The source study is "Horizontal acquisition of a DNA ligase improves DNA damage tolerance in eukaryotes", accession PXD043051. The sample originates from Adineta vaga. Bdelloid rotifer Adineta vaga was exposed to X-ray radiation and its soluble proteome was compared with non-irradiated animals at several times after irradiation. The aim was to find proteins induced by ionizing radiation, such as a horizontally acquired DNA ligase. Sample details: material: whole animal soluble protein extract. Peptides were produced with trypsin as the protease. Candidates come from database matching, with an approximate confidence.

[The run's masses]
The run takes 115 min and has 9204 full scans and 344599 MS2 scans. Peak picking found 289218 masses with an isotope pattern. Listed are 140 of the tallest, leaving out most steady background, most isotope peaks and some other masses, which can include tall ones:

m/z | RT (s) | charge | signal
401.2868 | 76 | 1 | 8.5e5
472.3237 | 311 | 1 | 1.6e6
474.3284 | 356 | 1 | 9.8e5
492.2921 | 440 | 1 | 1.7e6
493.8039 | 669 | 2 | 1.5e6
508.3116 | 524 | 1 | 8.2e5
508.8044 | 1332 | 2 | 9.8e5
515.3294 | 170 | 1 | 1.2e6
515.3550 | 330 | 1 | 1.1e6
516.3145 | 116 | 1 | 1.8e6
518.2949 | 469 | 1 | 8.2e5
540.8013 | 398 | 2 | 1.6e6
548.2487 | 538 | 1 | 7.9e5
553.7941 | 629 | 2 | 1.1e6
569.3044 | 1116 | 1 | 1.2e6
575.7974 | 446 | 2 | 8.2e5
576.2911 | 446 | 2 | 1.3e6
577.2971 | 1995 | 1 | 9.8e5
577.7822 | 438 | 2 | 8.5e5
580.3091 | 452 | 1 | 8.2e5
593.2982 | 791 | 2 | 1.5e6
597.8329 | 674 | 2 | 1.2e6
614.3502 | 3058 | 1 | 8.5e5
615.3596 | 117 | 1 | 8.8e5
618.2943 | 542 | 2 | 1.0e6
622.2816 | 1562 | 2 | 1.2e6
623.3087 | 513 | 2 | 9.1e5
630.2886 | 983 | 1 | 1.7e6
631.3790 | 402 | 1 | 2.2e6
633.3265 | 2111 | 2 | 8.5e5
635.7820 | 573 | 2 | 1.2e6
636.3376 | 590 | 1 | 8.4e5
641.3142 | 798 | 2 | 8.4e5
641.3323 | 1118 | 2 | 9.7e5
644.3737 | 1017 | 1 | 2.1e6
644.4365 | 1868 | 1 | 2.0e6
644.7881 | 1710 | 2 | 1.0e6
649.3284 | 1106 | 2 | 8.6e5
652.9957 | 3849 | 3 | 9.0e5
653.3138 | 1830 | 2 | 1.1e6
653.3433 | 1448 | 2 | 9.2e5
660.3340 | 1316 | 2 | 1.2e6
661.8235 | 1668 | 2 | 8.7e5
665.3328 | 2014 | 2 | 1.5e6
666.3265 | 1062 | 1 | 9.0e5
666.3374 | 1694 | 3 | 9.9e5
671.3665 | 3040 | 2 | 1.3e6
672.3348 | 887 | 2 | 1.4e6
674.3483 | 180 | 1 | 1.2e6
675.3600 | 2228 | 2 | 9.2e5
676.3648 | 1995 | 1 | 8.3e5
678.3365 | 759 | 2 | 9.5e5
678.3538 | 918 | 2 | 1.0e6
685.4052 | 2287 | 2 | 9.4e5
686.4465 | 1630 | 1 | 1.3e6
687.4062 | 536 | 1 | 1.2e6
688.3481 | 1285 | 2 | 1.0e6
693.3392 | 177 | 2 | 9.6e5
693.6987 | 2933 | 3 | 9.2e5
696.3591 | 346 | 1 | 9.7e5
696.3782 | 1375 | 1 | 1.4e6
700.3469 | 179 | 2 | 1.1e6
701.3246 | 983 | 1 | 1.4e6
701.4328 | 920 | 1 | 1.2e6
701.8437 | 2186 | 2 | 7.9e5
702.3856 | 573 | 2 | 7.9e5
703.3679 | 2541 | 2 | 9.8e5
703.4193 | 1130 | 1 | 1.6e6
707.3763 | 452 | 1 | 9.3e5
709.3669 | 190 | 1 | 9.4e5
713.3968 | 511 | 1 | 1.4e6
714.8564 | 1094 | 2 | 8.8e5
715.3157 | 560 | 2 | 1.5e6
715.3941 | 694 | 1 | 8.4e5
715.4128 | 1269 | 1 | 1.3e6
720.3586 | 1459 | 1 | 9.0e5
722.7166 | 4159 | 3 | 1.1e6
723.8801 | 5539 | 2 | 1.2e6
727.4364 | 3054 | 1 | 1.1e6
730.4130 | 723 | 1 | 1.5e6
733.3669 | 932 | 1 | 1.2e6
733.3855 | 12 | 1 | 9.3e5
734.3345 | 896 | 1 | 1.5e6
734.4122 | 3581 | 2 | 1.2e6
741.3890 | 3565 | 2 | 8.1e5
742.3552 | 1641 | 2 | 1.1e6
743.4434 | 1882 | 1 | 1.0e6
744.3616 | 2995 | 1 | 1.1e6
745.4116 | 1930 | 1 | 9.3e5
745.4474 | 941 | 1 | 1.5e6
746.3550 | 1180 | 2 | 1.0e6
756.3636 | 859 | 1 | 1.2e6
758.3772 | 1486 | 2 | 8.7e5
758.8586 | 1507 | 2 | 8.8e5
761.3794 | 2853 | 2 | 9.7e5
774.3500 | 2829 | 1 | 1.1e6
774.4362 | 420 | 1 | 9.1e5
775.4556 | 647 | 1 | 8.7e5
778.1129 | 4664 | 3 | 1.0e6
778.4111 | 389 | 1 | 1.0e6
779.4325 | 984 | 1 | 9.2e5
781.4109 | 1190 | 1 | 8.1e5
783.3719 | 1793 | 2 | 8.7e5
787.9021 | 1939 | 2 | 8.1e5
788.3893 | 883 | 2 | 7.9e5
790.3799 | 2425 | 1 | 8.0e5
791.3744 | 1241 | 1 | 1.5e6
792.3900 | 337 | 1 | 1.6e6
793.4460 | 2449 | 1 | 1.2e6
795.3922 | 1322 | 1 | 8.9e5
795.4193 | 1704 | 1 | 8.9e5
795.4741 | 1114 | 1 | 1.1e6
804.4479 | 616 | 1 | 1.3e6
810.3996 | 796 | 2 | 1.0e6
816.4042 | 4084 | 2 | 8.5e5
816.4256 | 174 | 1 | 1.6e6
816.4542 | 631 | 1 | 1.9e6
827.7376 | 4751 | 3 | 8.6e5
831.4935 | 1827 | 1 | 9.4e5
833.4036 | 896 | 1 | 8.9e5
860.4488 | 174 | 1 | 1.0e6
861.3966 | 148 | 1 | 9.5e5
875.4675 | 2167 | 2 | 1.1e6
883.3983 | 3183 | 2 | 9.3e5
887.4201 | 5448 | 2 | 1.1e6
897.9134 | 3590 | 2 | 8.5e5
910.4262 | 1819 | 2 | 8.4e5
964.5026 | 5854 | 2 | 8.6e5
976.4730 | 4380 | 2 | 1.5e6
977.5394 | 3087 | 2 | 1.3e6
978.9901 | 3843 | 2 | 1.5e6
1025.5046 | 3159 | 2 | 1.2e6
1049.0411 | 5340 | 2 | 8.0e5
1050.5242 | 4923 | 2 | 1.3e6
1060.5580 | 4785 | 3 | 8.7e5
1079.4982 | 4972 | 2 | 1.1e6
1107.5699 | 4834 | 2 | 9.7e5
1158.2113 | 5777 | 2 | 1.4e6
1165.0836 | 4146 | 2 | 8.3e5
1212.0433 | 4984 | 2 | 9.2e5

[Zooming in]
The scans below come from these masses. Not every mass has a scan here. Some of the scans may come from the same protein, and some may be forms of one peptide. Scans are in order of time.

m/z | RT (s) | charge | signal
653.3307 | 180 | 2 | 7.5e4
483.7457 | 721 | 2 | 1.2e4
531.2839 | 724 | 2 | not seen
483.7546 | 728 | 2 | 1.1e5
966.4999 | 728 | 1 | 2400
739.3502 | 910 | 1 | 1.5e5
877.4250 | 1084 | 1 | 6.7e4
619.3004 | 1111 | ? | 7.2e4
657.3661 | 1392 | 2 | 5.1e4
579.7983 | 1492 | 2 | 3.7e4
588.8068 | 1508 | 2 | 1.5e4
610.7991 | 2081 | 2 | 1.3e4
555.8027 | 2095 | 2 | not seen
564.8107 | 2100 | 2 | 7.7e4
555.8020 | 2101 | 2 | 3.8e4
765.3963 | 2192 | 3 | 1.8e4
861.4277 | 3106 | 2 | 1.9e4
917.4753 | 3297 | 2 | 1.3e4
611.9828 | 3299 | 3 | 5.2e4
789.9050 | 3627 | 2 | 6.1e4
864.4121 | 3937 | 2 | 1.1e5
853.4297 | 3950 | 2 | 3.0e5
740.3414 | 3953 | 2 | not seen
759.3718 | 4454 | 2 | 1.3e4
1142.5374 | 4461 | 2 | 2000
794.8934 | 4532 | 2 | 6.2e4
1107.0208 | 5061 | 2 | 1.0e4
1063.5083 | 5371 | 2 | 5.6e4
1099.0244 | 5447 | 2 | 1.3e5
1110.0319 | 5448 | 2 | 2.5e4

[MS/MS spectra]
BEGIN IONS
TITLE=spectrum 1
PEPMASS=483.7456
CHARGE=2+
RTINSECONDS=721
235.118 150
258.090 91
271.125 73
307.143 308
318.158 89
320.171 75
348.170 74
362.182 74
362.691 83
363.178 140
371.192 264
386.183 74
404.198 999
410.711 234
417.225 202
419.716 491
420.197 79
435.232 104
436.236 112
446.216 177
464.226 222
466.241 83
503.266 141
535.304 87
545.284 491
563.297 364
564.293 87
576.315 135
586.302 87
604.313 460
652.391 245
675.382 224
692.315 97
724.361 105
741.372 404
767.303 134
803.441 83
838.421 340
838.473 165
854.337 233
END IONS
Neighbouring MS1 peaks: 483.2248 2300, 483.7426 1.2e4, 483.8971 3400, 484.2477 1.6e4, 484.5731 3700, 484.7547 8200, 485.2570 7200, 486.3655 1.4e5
Peaks accounted for:
ion	m/z
y2	307.143
y3	404.198
y4	503.266
y5	604.313
y6	741.372
y6 2+	371.192
y7	838.421
y7 2+	419.716
b4	363.178
b5	464.226
b6	563.297
y3-H2O	386.183
y5-H2O	586.302
y6-H2O 2+	362.182
y7-H2O 2+	410.711
b5-H2O	446.216
b6-H2O	545.284
int(PH)	235.118
int(PC(+57.02))	258.090
int(PHTV)	435.232
Sequence: GAPHTVPC(+57.02)K 99%

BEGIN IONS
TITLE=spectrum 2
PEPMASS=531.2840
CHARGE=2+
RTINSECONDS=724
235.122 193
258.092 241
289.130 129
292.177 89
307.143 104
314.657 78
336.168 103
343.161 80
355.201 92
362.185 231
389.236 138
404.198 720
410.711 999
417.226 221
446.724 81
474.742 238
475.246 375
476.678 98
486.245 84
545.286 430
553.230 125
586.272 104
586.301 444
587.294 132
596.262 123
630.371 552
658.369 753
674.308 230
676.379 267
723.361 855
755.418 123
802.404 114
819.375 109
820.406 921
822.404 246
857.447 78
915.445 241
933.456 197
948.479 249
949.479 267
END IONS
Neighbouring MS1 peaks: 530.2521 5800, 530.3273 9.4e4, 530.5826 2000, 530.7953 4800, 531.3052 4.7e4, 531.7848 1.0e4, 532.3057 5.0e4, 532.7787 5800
Against scan 1, this peptide measures about 95.08 Da heavier. Recurring here: scan 1's y2 and y3. Moved by the same mass: that scan's b6 to 658.369 (b7 here).
Peaks accounted for:
ion	m/z
y2	307.143
y3	404.198
y5	586.301
y6	723.361
y6 2+	362.185
y7	820.406
y7 2+	410.711
y9	948.479
y9 2+	474.742
b7	658.369
b8	755.418
b9	915.445
y4-NH3	486.245
y7-H2O	802.404
a7	630.371
int(PC(+57.02))	258.092
int(PHT(-18.01)V)	417.226
int(PHT(-18.01)VPC(+57.02))	674.308
y9 isotope	949.479
Sequence: IGAPHT(-18.01)VPC(+57.02)K 90%

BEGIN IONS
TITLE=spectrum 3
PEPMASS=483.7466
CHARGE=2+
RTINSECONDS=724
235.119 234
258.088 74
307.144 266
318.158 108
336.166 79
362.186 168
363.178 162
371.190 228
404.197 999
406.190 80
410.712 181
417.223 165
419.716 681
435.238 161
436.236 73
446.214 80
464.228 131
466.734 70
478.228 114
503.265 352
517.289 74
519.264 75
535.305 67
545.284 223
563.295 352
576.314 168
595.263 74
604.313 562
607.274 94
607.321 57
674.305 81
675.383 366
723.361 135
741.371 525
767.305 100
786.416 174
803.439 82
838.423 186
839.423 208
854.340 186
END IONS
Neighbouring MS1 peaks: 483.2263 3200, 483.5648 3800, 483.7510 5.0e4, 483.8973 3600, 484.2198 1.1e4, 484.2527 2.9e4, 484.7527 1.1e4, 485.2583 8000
The same precursor as scan 1 and at about the same time. Shared peaks include that scan's y2, y3, y4, y5, y6, y6 2+, y7 and y7 2+.
Peaks accounted for:
ion	m/z
y2	307.144
y3	404.197
y4	503.265
y5	604.313
y6	741.371
y6 2+	371.190
y7	838.423
y7 2+	419.716
b4	363.178
b5	464.228
b6	563.295
y6-H2O	723.361
y6-H2O 2+	362.186
y7-H2O 2+	410.712
b5-H2O	446.214
b6-H2O	545.284
int(PH)	235.119
int(PHT-H2O)	318.158
int(PHT)	336.166
int(PHTV)	435.238
Sequence: GAPHTVPC(+57.02)K 99%

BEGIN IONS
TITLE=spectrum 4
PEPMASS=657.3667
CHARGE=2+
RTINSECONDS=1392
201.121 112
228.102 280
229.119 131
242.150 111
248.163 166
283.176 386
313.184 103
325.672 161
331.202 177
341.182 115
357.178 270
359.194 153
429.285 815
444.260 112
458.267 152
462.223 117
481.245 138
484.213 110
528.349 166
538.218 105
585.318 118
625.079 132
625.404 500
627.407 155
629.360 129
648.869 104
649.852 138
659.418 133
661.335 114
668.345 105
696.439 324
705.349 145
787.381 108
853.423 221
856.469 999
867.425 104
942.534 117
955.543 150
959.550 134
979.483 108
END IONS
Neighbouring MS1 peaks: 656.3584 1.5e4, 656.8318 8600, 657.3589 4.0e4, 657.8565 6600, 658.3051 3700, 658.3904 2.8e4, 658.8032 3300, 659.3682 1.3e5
Peaks accounted for:
ion	m/z
y3	429.285
y4	528.349
y5	625.404
y6	696.439
y7	856.469
y8	955.543
b4	359.194
b5	458.267
b3-H2O	228.102
b4-H2O	341.182
b9-H2O	867.425
int(PK(+57.02))	283.176
Sequence: GTSLVC(+57.02)APVPK(+57.02)K 70%

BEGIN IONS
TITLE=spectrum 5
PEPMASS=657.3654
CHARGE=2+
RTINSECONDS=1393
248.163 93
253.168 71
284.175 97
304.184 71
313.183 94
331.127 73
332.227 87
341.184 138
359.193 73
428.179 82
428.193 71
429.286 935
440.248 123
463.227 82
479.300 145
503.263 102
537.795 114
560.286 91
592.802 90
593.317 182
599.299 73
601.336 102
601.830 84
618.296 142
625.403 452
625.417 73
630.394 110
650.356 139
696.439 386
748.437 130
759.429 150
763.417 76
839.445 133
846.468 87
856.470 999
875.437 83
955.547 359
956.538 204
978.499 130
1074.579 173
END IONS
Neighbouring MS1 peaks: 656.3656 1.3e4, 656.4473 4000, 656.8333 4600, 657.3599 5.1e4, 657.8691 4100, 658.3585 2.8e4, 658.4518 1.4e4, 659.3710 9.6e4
Peaks accounted for:
ion	m/z
y2	332.227
y3	429.286
y5	625.403
y6	696.439
y7	856.470
y8	955.547
b4	359.193
b6	618.296
y7-NH3	839.445
b4-H2O	341.184
b5-H2O	440.248
int(VC(+57.02)AP)	428.193
int(PVPK(+57.02))	479.300
Sequence: GTSLVC(+57.02)APVPK(+57.02)K 70%; or GTSLVC(+57.02)APVPKK(+57.02) 5%
Same sequence; the site is what is uncertain.

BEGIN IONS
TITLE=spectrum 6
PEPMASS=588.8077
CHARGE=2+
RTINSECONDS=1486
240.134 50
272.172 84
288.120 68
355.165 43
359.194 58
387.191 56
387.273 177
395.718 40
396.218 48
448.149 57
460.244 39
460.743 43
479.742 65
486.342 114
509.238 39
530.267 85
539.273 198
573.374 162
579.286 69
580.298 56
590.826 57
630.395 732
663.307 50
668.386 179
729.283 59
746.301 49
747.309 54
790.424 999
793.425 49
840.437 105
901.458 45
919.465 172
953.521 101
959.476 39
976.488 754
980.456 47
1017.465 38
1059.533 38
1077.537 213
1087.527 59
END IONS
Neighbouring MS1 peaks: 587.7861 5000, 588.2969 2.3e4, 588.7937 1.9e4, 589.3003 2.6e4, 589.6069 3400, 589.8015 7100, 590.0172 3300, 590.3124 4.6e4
Peaks accounted for:
ion	m/z
y3	387.273
y4	486.342
y5	573.374
y6	630.395
y7	790.424
y7 2+	395.718
y8	919.465
y8 2+	460.244
y9	976.488
y10	1077.537
y10 2+	539.273
b4	387.191
y8-H2O	901.458
y9-NH3	959.476
y9-H2O 2+	479.742
y10-H2O	1059.533
y10-H2O 2+	530.267
b3-H2O	240.134
a4	359.194
precursor-NH3 2+	580.298
int(TGE)	288.120
int(TGEC(+57.02))	448.149
y8 2+ isotope	460.743
Sequence: VTGEC(+57.02)GSVLVR 99%

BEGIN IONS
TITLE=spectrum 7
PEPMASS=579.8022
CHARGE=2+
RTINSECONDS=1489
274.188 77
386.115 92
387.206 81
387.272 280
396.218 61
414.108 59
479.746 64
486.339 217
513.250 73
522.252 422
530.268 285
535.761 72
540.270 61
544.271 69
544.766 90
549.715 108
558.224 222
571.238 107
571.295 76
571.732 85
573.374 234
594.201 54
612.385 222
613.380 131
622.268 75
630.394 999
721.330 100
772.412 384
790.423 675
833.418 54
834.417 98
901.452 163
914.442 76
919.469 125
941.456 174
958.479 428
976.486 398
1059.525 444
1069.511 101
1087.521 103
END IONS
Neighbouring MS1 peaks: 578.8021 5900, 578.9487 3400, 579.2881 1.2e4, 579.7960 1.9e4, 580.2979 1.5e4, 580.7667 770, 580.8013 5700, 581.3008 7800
Compared with scan 6, this peptide measures about 18.01 Da lighter. Shared peaks include scan 6's y3, y4, y5, y6, y7, y8 and y9. Moved by the same mass, divided by the ion's charge: that scan's y10 to 1059.525, y10 2+ to 530.268.
Peaks accounted for:
ion	m/z
y2	274.188
y3	387.272
y4	486.339
y5	573.374
y6	630.394
y7	790.423
y8	919.469
y9	976.486
y10	1059.525
y10 2+	530.268
y6-H2O	612.385
y7-H2O	772.412
y7-NH3 2+	387.206
y8-H2O	901.452
y9-H2O	958.479
y9-H2O 2+	479.746
precursor-NH3 2+	571.295
Sequence: VT(-18.01)GEC(+57.02)GSVLVR 50%; or VTGE(-18.01)C(+57.02)GSVLVR 30%
Same sequence; the site is what is uncertain.

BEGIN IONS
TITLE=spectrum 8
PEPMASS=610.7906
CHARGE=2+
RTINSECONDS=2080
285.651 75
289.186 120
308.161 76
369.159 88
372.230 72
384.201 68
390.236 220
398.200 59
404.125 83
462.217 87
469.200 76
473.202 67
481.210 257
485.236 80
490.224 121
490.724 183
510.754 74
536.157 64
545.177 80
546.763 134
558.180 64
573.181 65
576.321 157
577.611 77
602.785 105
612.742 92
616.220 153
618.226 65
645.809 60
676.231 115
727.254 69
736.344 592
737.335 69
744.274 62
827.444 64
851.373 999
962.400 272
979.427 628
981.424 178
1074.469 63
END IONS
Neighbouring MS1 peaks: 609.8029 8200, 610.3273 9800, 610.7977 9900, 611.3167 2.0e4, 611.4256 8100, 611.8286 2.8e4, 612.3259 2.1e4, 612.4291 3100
Peaks accounted for:
ion	m/z
y3	289.186
y4	390.236
y5	576.321
y6	736.344
y7	851.373
y8	979.427
y8 2+	490.224
y9 2+	546.763
b5	485.236
b10	1074.469
y4-H2O	372.230
y8-NH3	962.400
y8-H2O 2+	481.210
int(QDC(+57.02))	404.125
Sequence: AGIQDC(+57.02)WTAAK 99%

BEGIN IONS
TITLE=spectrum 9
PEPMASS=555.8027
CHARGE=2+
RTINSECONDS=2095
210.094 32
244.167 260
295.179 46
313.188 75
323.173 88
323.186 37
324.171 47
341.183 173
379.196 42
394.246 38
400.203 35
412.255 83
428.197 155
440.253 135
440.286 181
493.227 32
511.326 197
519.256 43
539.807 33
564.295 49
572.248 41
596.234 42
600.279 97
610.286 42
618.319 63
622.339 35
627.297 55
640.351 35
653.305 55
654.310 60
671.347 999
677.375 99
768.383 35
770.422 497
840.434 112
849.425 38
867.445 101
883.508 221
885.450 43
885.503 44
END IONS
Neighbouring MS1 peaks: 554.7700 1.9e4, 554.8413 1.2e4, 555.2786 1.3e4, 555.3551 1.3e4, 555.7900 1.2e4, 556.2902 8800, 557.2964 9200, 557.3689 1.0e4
Peaks accounted for:
ion	m/z
y2	244.167
y4	440.286
y5	511.326
y6	671.347
y7	770.422
y8	883.508
b4	341.183
b5	440.253
b6	600.279
b8	768.383
b9	867.445
b4-H2O	323.173
b7-H2O	653.305
b9-H2O	849.425
a4	313.188
a5	412.255
int(VC(+57.02)AP)	428.197
Sequence: GT(-18.01)SLVC(+57.02)APVPK 65%; or GTS(-18.01)LVC(+57.02)APVPK 25%
Same sequence; the site is what is uncertain.

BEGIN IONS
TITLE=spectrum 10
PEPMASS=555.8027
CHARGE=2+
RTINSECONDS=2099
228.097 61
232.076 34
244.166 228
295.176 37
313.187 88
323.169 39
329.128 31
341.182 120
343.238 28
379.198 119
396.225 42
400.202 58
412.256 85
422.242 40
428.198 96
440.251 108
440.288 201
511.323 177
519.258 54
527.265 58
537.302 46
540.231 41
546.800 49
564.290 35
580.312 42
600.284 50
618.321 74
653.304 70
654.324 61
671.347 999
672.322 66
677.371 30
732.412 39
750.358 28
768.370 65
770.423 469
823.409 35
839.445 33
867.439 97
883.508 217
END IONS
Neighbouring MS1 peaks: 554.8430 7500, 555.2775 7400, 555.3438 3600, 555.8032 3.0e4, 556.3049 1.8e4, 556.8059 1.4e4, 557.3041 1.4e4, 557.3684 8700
Peaks accounted for:
ion	m/z
y2	244.166
y3	343.238
y4	440.288
y5	511.323
y7	770.423
y8	883.508
b3	228.097
b4	341.182
b5	440.251
b6	600.284
b8	768.370
b9	867.439
y6-NH3	654.324
b4-H2O	323.169
b5-H2O	422.242
b7-H2O	653.304
b8-H2O	750.358
a4	313.187
a5	412.256
a9	839.445
precursor-H2O 2+	546.800
int(C(+57.02)A)	232.076
int(C(+57.02)AP)	329.128
int(VC(+57.02)AP)	428.198
Sequence: GT(-18.01)SLVC(+57.02)APVPK 65%; or GTS(-18.01)LVC(+57.02)APVPK 25%
Same sequence; the site is what is uncertain.

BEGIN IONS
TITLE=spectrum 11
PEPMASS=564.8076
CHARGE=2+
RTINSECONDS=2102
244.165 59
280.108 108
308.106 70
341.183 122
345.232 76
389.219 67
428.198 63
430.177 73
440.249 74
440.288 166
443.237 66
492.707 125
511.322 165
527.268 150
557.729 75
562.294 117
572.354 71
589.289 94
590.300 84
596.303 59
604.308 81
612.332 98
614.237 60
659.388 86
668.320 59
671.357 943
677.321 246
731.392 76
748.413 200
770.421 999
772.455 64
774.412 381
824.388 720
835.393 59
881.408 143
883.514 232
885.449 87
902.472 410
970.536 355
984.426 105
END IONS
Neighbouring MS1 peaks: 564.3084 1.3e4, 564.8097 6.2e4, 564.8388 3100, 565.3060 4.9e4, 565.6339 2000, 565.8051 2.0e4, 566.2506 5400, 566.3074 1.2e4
Peaks accounted for:
ion	m/z
y2	244.165
y4	440.288
y5	511.322
y6	671.357
y7	770.421
y8	883.514
y9	970.536
b9	885.449
b4-H2O	341.183
b5-H2O	440.249
int(VC(+57.02)AP)	428.198
Sequence: GTSLVC(+57.02)APVPK 99%

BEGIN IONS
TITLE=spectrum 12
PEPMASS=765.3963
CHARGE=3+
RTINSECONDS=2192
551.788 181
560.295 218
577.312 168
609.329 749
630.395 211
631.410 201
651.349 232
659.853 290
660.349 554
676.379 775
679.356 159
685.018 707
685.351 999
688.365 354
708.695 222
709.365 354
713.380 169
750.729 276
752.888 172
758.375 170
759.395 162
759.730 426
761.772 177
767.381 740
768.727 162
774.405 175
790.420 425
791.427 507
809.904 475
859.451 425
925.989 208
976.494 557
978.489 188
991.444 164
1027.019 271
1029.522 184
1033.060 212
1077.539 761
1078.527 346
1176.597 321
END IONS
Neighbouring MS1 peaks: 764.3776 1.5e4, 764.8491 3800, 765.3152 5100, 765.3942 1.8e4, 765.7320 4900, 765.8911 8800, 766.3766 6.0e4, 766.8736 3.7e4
Compared with scan 6, the neutral mass is about 1117.57 Da heavier. Recurring here: that scan's y6, y7, y9 and y10.
Peaks accounted for:
ion	m/z
y6	630.395
y7	790.420
y9	976.494
y10	1077.539
y11	1176.597
y14 2+	809.904
y15 2+	859.451
y17 2+	978.489
y18 2+	1027.019
y18 3+	685.018
y19 3+	708.695
b6	577.312
b7	676.379
b11 2+	609.329
b12 2+	659.853
b13 2+	688.365
b14 2+	752.888
b12-NH3 2+	651.349
b13-H2O 2+	679.356
precursor-H2O 3+	759.395
precursor-NH3 3+	759.730
y18 3+ isotope	685.351
Sequence: IGAPHTVPC(+57.02)K(+57.02)VTGEC(+57.02)GSVLVR 70%

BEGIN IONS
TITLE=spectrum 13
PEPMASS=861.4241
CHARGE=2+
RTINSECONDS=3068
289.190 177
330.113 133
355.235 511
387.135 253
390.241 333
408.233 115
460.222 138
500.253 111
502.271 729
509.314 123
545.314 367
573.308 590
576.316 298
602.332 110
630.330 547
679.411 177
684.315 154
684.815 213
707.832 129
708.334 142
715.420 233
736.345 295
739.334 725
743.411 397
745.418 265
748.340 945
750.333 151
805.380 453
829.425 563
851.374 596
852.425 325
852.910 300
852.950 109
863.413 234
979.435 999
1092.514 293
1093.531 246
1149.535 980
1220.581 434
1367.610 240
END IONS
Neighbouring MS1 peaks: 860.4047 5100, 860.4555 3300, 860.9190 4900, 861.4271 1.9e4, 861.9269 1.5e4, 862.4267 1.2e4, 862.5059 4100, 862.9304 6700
Against scan 8, the neutral mass is about 501.27 Da heavier. Recurring here: scan 8's y3, y4, y5, y6, y7 and y8.
Peaks accounted for:
ion	m/z
y3	289.190
y4	390.241
y5	576.316
y6	736.345
y7	851.374
y8	979.435
y9	1092.514
y10	1149.535
y11	1220.581
y12	1367.610
y12 2+	684.315
y13 2+	748.340
b3	355.235
b4	502.271
b5	573.308
b6	630.330
b7	743.411
y13-H2O 2+	739.334
b7-CH4SO	679.411
a5	545.314
a6	602.332
a7	715.420
precursor-CH4SO 2+	829.425
precursor-H2O 2+	852.425
precursor-NH3 2+	852.910
int(LQM(+15.99)A)	460.222
y12 2+ isotope	684.815
Sequence: LLQM(+15.99)AGIQDC(+57.02)WTAAK 99%

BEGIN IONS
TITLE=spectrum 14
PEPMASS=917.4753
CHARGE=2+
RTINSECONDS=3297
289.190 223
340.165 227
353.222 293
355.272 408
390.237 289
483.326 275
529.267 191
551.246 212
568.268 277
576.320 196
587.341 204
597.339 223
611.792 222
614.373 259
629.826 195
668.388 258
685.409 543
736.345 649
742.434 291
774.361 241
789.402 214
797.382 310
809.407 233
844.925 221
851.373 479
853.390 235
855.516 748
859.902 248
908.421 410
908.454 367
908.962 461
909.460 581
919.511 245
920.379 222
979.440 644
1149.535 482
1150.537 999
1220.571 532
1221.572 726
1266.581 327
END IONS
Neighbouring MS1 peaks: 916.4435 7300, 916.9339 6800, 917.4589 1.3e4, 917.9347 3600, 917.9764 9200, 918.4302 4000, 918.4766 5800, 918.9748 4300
Compared with scan 8, this peptide measures about 613.37 Da heavier. Recurring here: that scan's y3, y4, y5, y6, y7 and y8.
Peaks accounted for:
ion	m/z
y3	289.190
y4	390.237
y5	576.320
y6	736.345
y7	851.373
y8	979.440
y10	1149.535
y11	1220.571
b3	355.272
b4	483.326
b5	614.373
b6	685.409
b7	742.434
b8	855.516
b11 2+	629.826
y15-NH3 2+	844.925
b5-NH3	597.339
b6-NH3	668.388
precursor-H2O 2+	908.454
precursor-NH3 2+	908.962
precursor-NH3 2+ isotope	909.460
y11 isotope	1221.572
Sequence: KLLQMAGIQDC(+57.02)WTAAK 99%

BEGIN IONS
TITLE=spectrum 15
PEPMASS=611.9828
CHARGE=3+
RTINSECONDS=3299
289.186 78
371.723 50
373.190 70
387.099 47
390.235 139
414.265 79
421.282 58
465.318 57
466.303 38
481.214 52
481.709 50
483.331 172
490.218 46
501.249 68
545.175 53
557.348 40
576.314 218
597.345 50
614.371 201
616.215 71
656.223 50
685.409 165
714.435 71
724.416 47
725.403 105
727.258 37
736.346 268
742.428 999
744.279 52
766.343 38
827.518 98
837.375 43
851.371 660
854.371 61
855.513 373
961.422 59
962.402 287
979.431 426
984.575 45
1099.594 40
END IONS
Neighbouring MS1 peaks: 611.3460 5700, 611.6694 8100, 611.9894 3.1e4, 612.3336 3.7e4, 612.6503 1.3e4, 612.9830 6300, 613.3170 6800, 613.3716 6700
Same neutral mass as scan 14, at another charge and at about the same time. The peaks in common include that scan's b7, b8, y3, y4, y5, y6, y7 and y8.
Peaks accounted for:
ion	m/z
y3	289.186
y4	390.235
y5	576.314
y6	736.346
y7	851.371
y8	979.431
y8 2+	490.218
b4	483.331
b5	614.371
b6	685.409
b7	742.428
b7 2+	371.723
b8	855.513
y8-H2O	961.422
y8-NH3	962.402
y8-H2O 2+	481.214
y8-NH3 2+	481.709
b4-H2O	465.318
b4-NH3	466.303
b5-NH3	597.345
b7-H2O	724.416
b7-NH3	725.403
a7	714.435
a8	827.518
int(LQM)	373.190
Sequence: KLLQMAGIQDC(+57.02)WTAAK 99%

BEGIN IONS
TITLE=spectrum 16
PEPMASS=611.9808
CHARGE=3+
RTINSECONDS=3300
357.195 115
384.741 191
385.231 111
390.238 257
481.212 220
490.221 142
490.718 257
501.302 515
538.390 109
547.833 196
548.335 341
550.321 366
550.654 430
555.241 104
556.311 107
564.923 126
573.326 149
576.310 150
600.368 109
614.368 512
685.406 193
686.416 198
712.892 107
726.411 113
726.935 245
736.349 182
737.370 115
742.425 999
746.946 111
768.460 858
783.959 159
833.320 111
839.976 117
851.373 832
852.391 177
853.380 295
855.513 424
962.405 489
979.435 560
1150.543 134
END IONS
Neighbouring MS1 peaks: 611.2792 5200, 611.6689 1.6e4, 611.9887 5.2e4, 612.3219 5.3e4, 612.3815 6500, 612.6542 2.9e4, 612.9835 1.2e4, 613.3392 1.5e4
Same precursor as scan 15 and at about the same time. The peaks in common include scan 15's b7, b8, y4, y5, y6, y7, y8 and y8 2+.
Peaks accounted for:
ion	m/z
y4	390.238
y5	576.310
y6	736.349
y7	851.373
y8	979.435
y8 2+	490.221
b5	614.368
b6	685.406
b7	742.425
b8	855.513
y8-NH3	962.405
y8-H2O 2+	481.212
Sequence: KLLQMAGIQDC(+57.02)WTAAK 99%

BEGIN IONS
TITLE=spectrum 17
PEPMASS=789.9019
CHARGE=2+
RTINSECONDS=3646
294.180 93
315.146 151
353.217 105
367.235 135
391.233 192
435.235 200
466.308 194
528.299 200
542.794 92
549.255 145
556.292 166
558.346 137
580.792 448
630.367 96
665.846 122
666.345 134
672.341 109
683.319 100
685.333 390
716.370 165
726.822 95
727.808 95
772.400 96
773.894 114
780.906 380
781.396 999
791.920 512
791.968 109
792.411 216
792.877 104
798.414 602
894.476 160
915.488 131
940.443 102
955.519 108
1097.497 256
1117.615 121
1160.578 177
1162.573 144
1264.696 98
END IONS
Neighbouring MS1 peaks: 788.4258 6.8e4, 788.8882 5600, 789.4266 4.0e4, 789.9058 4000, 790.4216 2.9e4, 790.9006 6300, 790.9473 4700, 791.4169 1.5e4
Peaks accounted for:
ion	m/z
y2	294.180
y6	781.396
y7	894.476
y9	1160.578
y9 2+	580.792
y11 2+	665.846
y12 2+	716.370
b5	556.292
b6	685.333
b7	798.414
a5	528.299
precursor-H2O 2+	780.906
y11 2+ isotope	666.345
Sequence: FTGIHEIPFNEFK 99%

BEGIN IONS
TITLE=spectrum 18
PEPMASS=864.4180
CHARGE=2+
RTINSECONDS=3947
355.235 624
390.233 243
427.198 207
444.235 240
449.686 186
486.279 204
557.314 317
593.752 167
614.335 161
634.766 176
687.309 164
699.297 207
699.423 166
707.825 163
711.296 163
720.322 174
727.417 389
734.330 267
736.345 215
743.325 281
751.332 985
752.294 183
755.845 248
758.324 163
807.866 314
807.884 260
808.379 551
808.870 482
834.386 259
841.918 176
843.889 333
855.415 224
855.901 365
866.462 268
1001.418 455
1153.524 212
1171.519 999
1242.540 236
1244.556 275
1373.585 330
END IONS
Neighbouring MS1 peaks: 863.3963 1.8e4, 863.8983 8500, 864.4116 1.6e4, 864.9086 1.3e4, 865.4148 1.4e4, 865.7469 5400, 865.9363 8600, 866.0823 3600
Against scan 13, the neutral mass is about 5.99 Da heavier. The peaks in common include that scan's b3, y4 and y6. Shifted by that mass, divided by the ion's charge: scan 13's y12 to 1373.585, y12 2+ to 687.309, y13 2+ to 751.332.
Peaks accounted for:
ion	m/z
y4	390.233
y6	736.345
y8	1001.418
y10	1171.519
y11	1242.540
y12	1373.585
y12 2+	687.309
y13 2+	751.332
y14 2+	807.866
b3	355.235
b4	486.279
b5	557.314
b6	614.335
b7	727.417
y10-H2O	1153.524
a7	699.423
precursor-H2O 2+	855.415
precursor-NH3 2+	855.901
Sequence: LLQMAGIQDC(+57.02)WTAAK, carrying a sodium ion in place of a proton (+21.982 Da) at an undetermined site 90%

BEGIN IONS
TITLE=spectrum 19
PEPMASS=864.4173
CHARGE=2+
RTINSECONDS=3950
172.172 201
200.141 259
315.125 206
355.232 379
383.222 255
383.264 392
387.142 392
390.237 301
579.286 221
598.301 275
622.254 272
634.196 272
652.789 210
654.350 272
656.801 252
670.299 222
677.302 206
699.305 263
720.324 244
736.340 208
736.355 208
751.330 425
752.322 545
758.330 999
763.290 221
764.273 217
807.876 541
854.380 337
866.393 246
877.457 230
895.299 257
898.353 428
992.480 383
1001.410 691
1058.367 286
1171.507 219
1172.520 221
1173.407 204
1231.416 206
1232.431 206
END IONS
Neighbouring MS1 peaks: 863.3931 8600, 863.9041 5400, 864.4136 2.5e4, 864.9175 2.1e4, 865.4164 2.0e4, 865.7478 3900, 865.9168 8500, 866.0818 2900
The same precursor as scan 18 and at about the same time. Shared peaks include that scan's b3, y4, y6, y8, y10, y13 2+ and y14 2+.
Peaks accounted for:
ion	m/z
y4	390.237
y6	736.340
y8	1001.410
y10	1171.507
y13 2+	751.330
y14 2+	807.876
b3	355.232
b9	992.480
y2-H2O	200.141
y10 isotope	1172.520
Sequence: LLQMAGIQDC(+57.02)WTAAK with a sodium ion in place of a proton (+21.982 Da); the site is not settled 90%

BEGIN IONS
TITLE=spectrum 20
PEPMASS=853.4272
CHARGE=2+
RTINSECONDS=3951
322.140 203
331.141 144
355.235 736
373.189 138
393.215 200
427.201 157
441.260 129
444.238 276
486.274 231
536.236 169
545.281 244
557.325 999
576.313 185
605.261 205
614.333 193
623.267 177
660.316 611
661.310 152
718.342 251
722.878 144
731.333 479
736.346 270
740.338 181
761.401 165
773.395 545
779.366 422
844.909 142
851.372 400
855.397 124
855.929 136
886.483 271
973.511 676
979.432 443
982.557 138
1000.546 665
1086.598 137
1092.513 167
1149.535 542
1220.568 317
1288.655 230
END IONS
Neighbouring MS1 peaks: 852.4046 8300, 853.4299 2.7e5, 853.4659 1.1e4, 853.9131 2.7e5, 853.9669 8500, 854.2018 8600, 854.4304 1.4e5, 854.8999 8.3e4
Compared with scan 13, the neutral mass is about 15.99 Da lighter. Shared peaks include that scan's b3, y5, y6, y7, y8, y9, y10 and y11. Moved by the same mass, divided by the ion's charge: that scan's b4 to 486.274, b6 to 614.333, y13 2+ to 740.338.
Peaks accounted for:
ion	m/z
y5	576.313
y6	736.346
y7	851.372
y8	979.432
y9	1092.513
y10	1149.535
y11	1220.568
y13 2+	740.338
b3	355.235
b4	486.274
b6	614.333
y13-H2O 2+	731.333
precursor-NH3 2+	844.909
int(QMA)	331.141
int(LQM)	373.189
Sequence: LLQMAGIQDC(+57.02)WTAAK 99%

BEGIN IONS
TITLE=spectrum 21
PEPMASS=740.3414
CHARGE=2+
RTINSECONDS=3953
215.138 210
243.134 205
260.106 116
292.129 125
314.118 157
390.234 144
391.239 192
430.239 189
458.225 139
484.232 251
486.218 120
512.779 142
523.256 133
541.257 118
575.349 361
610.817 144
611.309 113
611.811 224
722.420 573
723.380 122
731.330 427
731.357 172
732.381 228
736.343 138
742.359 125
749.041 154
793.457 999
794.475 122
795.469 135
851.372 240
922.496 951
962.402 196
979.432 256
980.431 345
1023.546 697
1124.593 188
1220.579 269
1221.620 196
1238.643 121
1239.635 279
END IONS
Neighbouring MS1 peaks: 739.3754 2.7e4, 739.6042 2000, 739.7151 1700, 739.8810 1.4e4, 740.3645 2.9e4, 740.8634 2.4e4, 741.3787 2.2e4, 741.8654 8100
Compared with scan 20, this peptide measures about 226.17 Da lighter. The peaks in common include scan 20's y6, y7, y8 and y11. Moved by the same mass: scan 20's b4 to 260.106 (b2 here).
Peaks accounted for:
ion	m/z
y4	390.234
y6	736.343
y7	851.372
y8	979.432
y11	1220.579
b2	260.106
y8-NH3	962.402
b3-NH3	314.118
precursor-H2O 2+	731.330
Sequence: QMAGIQDC(+57.02)WTAAK 90%

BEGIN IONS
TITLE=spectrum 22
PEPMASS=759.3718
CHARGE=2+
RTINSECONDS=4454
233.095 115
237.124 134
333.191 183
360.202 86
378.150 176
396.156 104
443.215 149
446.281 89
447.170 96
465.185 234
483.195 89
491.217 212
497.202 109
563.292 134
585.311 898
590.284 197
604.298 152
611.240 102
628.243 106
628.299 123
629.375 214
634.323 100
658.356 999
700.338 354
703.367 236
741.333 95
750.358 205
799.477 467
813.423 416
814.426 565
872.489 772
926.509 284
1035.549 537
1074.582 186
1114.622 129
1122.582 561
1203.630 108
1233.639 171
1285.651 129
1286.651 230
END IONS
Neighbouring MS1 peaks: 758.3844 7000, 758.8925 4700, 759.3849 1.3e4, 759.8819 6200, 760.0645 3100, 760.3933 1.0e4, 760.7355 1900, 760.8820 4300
Peaks accounted for:
ion	m/z
y2	333.191
y3	446.281
y5	658.356
y7	872.489
y8	1035.549
y9	1122.582
y10	1285.651
b2	233.095
b3	396.156
b4	483.195
y10-H2O 2+	634.323
b3-H2O	378.150
b4-H2O	465.185
b5-H2O	628.243
b6-H2O	741.333
precursor-H2O 2+	750.358
Sequence: MTYSYLTPDLWK 99%

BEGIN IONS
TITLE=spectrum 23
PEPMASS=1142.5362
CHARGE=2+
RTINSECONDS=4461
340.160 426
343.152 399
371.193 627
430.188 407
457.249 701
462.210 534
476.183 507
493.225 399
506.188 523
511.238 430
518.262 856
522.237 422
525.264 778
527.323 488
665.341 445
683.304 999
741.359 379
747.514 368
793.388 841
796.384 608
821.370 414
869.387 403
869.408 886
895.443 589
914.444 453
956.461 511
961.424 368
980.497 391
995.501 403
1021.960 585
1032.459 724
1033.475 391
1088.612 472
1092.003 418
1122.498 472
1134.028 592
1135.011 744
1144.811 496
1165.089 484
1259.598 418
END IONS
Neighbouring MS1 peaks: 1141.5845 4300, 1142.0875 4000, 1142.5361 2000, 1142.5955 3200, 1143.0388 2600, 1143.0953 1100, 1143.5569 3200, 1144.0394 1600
Peaks accounted for:
ion	m/z
y4	525.264
y7	869.408
y8	1032.459
y10	1259.598
y15 2+	956.461
b3	371.193
b4	518.262
b5	665.341
b6	793.388
int(MNLY)	522.237
Sequence: LQEFFQVMNLYETNQSYK selected as M+2 40%; or LQEFFQVMDLYETNQSYK selected as M+1 10%; or LQEFFQ(+0.98)VMNLYETNQSYK selected as M+1 5%

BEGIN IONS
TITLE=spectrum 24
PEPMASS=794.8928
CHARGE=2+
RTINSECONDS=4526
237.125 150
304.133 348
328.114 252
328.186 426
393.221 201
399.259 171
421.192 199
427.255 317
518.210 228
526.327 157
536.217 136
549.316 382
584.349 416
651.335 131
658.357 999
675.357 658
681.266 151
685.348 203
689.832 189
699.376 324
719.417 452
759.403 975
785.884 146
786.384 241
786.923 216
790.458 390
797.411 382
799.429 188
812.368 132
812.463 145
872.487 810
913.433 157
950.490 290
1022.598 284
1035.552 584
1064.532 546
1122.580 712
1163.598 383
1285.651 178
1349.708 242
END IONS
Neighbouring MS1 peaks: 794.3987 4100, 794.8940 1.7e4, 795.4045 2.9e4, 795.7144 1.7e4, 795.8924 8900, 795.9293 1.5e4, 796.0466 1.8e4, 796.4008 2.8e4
Relative to scan 22, the neutral mass is about 71.04 Da heavier. Recurring here: that scan's y5, y7, y8, y9 and y10. Moved by the same mass: that scan's b2 to 304.133 (b3 here).
Peaks accounted for:
ion	m/z
y5	658.357
y6	759.403
y7	872.487
y8	1035.552
y9	1122.580
y10	1285.651
b3	304.133
b5-H2O	536.217
b7-H2O	812.368
precursor-H2O 2+	785.884
precursor-NH3 2+	786.384
Sequence: AMTYSYLTPDLWK 99%

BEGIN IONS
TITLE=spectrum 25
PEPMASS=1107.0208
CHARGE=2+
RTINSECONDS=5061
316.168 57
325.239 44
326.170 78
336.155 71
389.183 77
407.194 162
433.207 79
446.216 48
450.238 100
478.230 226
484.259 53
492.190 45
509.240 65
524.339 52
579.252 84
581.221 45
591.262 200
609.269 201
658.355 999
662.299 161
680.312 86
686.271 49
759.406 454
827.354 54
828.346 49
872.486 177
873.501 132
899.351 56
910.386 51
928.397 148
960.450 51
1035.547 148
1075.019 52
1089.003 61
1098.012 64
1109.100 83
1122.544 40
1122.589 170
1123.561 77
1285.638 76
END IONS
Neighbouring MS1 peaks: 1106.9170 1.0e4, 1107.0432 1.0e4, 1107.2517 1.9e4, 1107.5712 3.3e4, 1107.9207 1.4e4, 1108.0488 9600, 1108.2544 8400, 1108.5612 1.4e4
Relative to scan 24, the neutral mass is about 624.26 Da heavier. Shared peaks include that scan's y5, y6, y7, y8, y9 and y10. Shifted by that mass: scan 24's b3 to 928.397 (b9 here).
Peaks accounted for:
ion	m/z
y5	658.355
y6	759.406
y7	872.486
y8	1035.547
y9	1122.589
y10	1285.638
b3	336.155
b4	407.194
b5	478.230
b6	609.269
b7	680.312
b8	827.354
b9	928.397
y2-NH3	316.168
b4-H2O	389.183
b6-H2O	591.262
b7-H2O	662.299
b9-H2O	910.386
a5	450.238
precursor-CH4SO 2+	1075.019
precursor-H2O 2+	1098.012
int(PDL)	326.170
Sequence: ATYAAMAM(+15.99)TYSYLTPDLWK 99%

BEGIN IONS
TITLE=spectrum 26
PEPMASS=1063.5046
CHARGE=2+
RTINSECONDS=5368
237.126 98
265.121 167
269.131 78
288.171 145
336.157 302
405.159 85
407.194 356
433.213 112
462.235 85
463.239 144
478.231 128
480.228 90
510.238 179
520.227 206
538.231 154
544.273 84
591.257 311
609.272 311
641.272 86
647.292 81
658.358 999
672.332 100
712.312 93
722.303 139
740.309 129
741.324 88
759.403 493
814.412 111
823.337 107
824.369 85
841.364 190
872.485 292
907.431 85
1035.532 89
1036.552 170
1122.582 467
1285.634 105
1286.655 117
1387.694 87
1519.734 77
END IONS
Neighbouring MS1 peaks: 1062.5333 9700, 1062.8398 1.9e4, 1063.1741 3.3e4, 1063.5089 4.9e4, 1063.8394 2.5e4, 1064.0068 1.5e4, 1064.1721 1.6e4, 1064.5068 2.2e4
Compared with scan 24, the neutral mass is about 537.22 Da heavier. Shared peaks include scan 24's y5, y6, y7, y8, y9 and y10. Shifted by that mass: scan 24's b3 to 841.364 (b8 here).
Peaks accounted for:
ion	m/z
y5	658.358
y6	759.403
y7	872.485
y8	1035.532
y9	1122.582
y10	1285.634
b2	265.121
b3	336.157
b4	407.194
b5	538.231
b6	609.272
b7	740.309
b8	841.364
y4-NH3	544.273
b5-H2O	520.227
b6-H2O	591.257
b7-H2O	722.303
b8-H2O	823.337
a2	237.126
a5	510.238
a7	712.312
Sequence: TYAAMAMTYSYLTPDLWK 99%

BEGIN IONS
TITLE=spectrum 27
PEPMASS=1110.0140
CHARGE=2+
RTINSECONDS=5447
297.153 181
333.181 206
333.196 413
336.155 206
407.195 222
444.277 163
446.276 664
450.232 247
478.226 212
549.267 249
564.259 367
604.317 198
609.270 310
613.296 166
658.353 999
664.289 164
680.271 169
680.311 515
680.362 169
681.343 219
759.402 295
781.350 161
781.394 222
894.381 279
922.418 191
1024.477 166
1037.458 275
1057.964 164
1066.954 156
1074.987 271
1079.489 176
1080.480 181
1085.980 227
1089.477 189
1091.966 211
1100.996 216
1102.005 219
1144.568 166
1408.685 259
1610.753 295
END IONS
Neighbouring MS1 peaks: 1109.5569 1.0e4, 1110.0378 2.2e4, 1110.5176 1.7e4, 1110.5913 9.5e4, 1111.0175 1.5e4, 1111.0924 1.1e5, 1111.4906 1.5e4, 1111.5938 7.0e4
Against scan 25, the neutral mass is about 5.99 Da heavier. Recurring here: that scan's b3, b4, b5, b6 and b7.
Peaks accounted for:
ion	m/z
y2	333.196
y3	446.276
y6	781.394
y9	1144.568
y11	1408.685
y13	1610.753
b3	336.155
b4	407.195
b5	478.226
b6	609.270
b7	680.311
b9-H2O	894.381
precursor-H2O 2+	1100.996
Sequence: ATYAAMAMTYSYLTPDLWK + a sodium ion in place of a proton (+21.982 Da) (site open) 90%

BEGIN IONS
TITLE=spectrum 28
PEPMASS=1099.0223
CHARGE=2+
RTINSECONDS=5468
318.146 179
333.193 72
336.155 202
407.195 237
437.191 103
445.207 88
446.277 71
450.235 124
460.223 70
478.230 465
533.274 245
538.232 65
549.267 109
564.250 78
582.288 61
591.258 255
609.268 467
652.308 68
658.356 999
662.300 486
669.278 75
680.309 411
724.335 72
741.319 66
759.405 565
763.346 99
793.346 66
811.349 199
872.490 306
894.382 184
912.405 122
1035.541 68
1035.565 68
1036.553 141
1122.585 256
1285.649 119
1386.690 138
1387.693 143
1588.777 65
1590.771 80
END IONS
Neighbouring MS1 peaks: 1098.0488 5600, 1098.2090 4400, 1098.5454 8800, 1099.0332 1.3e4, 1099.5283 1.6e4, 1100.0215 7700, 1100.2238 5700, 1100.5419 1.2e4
Compared with scan 25, the neutral mass is about 16.00 Da lighter. Recurring here: that scan's b5, b6, b7, y5, y6, y7, y9 and y10. Shifted by that mass: that scan's b8 to 811.349, b9 to 912.405.
Peaks accounted for:
ion	m/z
y2	333.193
y3	446.277
y5	658.356
y6	759.405
y7	872.490
y9	1122.585
y10	1285.649
y11	1386.690
y13	1588.777
b3	336.155
b4	407.195
b5	478.230
b6	609.268
b7	680.309
b8	811.349
b9	912.405
b3-H2O	318.146
b5-H2O	460.223
b6-H2O	591.258
b7-H2O	662.300
b8-H2O	793.346
b9-H2O	894.382
a5	450.235
y11 isotope	1387.693
Sequence: ATYAAMAMTYSYLTPDLWK 99%

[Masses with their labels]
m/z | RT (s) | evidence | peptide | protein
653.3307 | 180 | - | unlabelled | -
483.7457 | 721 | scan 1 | GAPHTVPC(+57.02)K | Small ribosomal subunit protein uS5 (A0A815GNE5)
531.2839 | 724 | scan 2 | IGAPHT(-18.01)VPC(+57.02)K | Small ribosomal subunit protein uS5 (A0A815GNE5)
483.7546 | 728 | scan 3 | GAPHTVPC(+57.02)K | Small ribosomal subunit protein uS5 (A0A815GNE5)
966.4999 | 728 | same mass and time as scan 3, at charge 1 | GAPHTVPC(+57.02)K | Small ribosomal subunit protein uS5 (A0A815GNE5)
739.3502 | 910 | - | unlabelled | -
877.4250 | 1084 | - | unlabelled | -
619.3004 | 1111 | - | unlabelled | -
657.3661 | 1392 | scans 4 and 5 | GTSLVC(+57.02)APVPK(+57.02)K (uncertain) | Small ribosomal subunit protein uS5 (A0A815GNE5), if the peptide is right
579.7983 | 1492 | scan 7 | VT(-18.01)GEC(+57.02)GSVLVR (site uncertain) | Small ribosomal subunit protein uS5 (A0A815GNE5)
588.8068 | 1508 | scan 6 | VTGEC(+57.02)GSVLVR | Small ribosomal subunit protein uS5 (A0A815GNE5)
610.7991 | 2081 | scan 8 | AGIQDC(+57.02)WTAAK | Small ribosomal subunit protein uS5 (A0A815GNE5)
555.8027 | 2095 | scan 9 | GT(-18.01)SLVC(+57.02)APVPK (site uncertain) | Small ribosomal subunit protein uS5 (A0A815GNE5)
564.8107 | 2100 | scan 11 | GTSLVC(+57.02)APVPK | Small ribosomal subunit protein uS5 (A0A815GNE5)
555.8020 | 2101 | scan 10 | GT(-18.01)SLVC(+57.02)APVPK (site uncertain) | Small ribosomal subunit protein uS5 (A0A815GNE5)
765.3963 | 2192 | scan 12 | IGAPHTVPC(+57.02)K(+57.02)VTGEC(+57.02)GSVLVR (uncertain) | Small ribosomal subunit protein uS5 (A0A815GNE5), if the peptide is right
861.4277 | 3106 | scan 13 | LLQM(+15.99)AGIQDC(+57.02)WTAAK | Small ribosomal subunit protein uS5 (A0A815GNE5)
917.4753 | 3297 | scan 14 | KLLQMAGIQDC(+57.02)WTAAK | Small ribosomal subunit protein uS5 (A0A815GNE5)
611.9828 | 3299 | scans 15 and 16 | KLLQMAGIQDC(+57.02)WTAAK | Small ribosomal subunit protein uS5 (A0A815GNE5)
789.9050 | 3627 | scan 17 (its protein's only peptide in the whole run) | FTGIHEIPFNEFK | Polynucleotide adenylyltransferase (A0A815SRR5) (rests on one peptide)
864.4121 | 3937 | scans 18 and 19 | LLQMAGIQDC(+57.02)WTAAK, carrying a sodium ion in place of a proton (+21.982 Da) at an undetermined site | Small ribosomal subunit protein uS5 (A0A815GNE5)
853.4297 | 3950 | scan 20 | LLQMAGIQDC(+57.02)WTAAK | Small ribosomal subunit protein uS5 (A0A815GNE5)
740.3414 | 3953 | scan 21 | QMAGIQDC(+57.02)WTAAK | Small ribosomal subunit protein uS5 (A0A815GNE5)
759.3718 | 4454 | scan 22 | MTYSYLTPDLWK | Small ribosomal subunit protein uS5 (A0A815GNE5)
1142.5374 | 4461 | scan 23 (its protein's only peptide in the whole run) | LQEFFQVMNLYETNQSYK selected as M+2 (only a guess) | Polynucleotide adenylyltransferase (A0A815SRR5), if the peptide is right (rests on one peptide)
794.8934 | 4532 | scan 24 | AMTYSYLTPDLWK | Small ribosomal subunit protein uS5 (A0A815GNE5)
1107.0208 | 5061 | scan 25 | ATYAAMAM(+15.99)TYSYLTPDLWK | Small ribosomal subunit protein uS5 (A0A815GNE5)
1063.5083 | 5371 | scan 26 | TYAAMAMTYSYLTPDLWK | Small ribosomal subunit protein uS5 (A0A815GNE5)
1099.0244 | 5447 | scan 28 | ATYAAMAMTYSYLTPDLWK | Small ribosomal subunit protein uS5 (A0A815GNE5)
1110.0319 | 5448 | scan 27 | ATYAAMAMTYSYLTPDLWK with a sodium ion in place of a proton (+21.982 Da); the site is not settled | Small ribosomal subunit protein uS5 (A0A815GNE5)

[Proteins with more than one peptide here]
- Scans 1, 2, 3, 6, 7, 8, 9, 10, 11, 13, 14, 15, 16, 18, 19, 20, 21, 22, 24, 25, 26, 27 and 28: 12 peptides of Small ribosomal subunit protein uS5 (XAT740_LOCUS31026, A0A815GNE5, Adineta ricciae). These scans cover residues 181-201, 208-234 and 246-264 of its 338 residues. Scans 4, 5 and 12 may belong here too.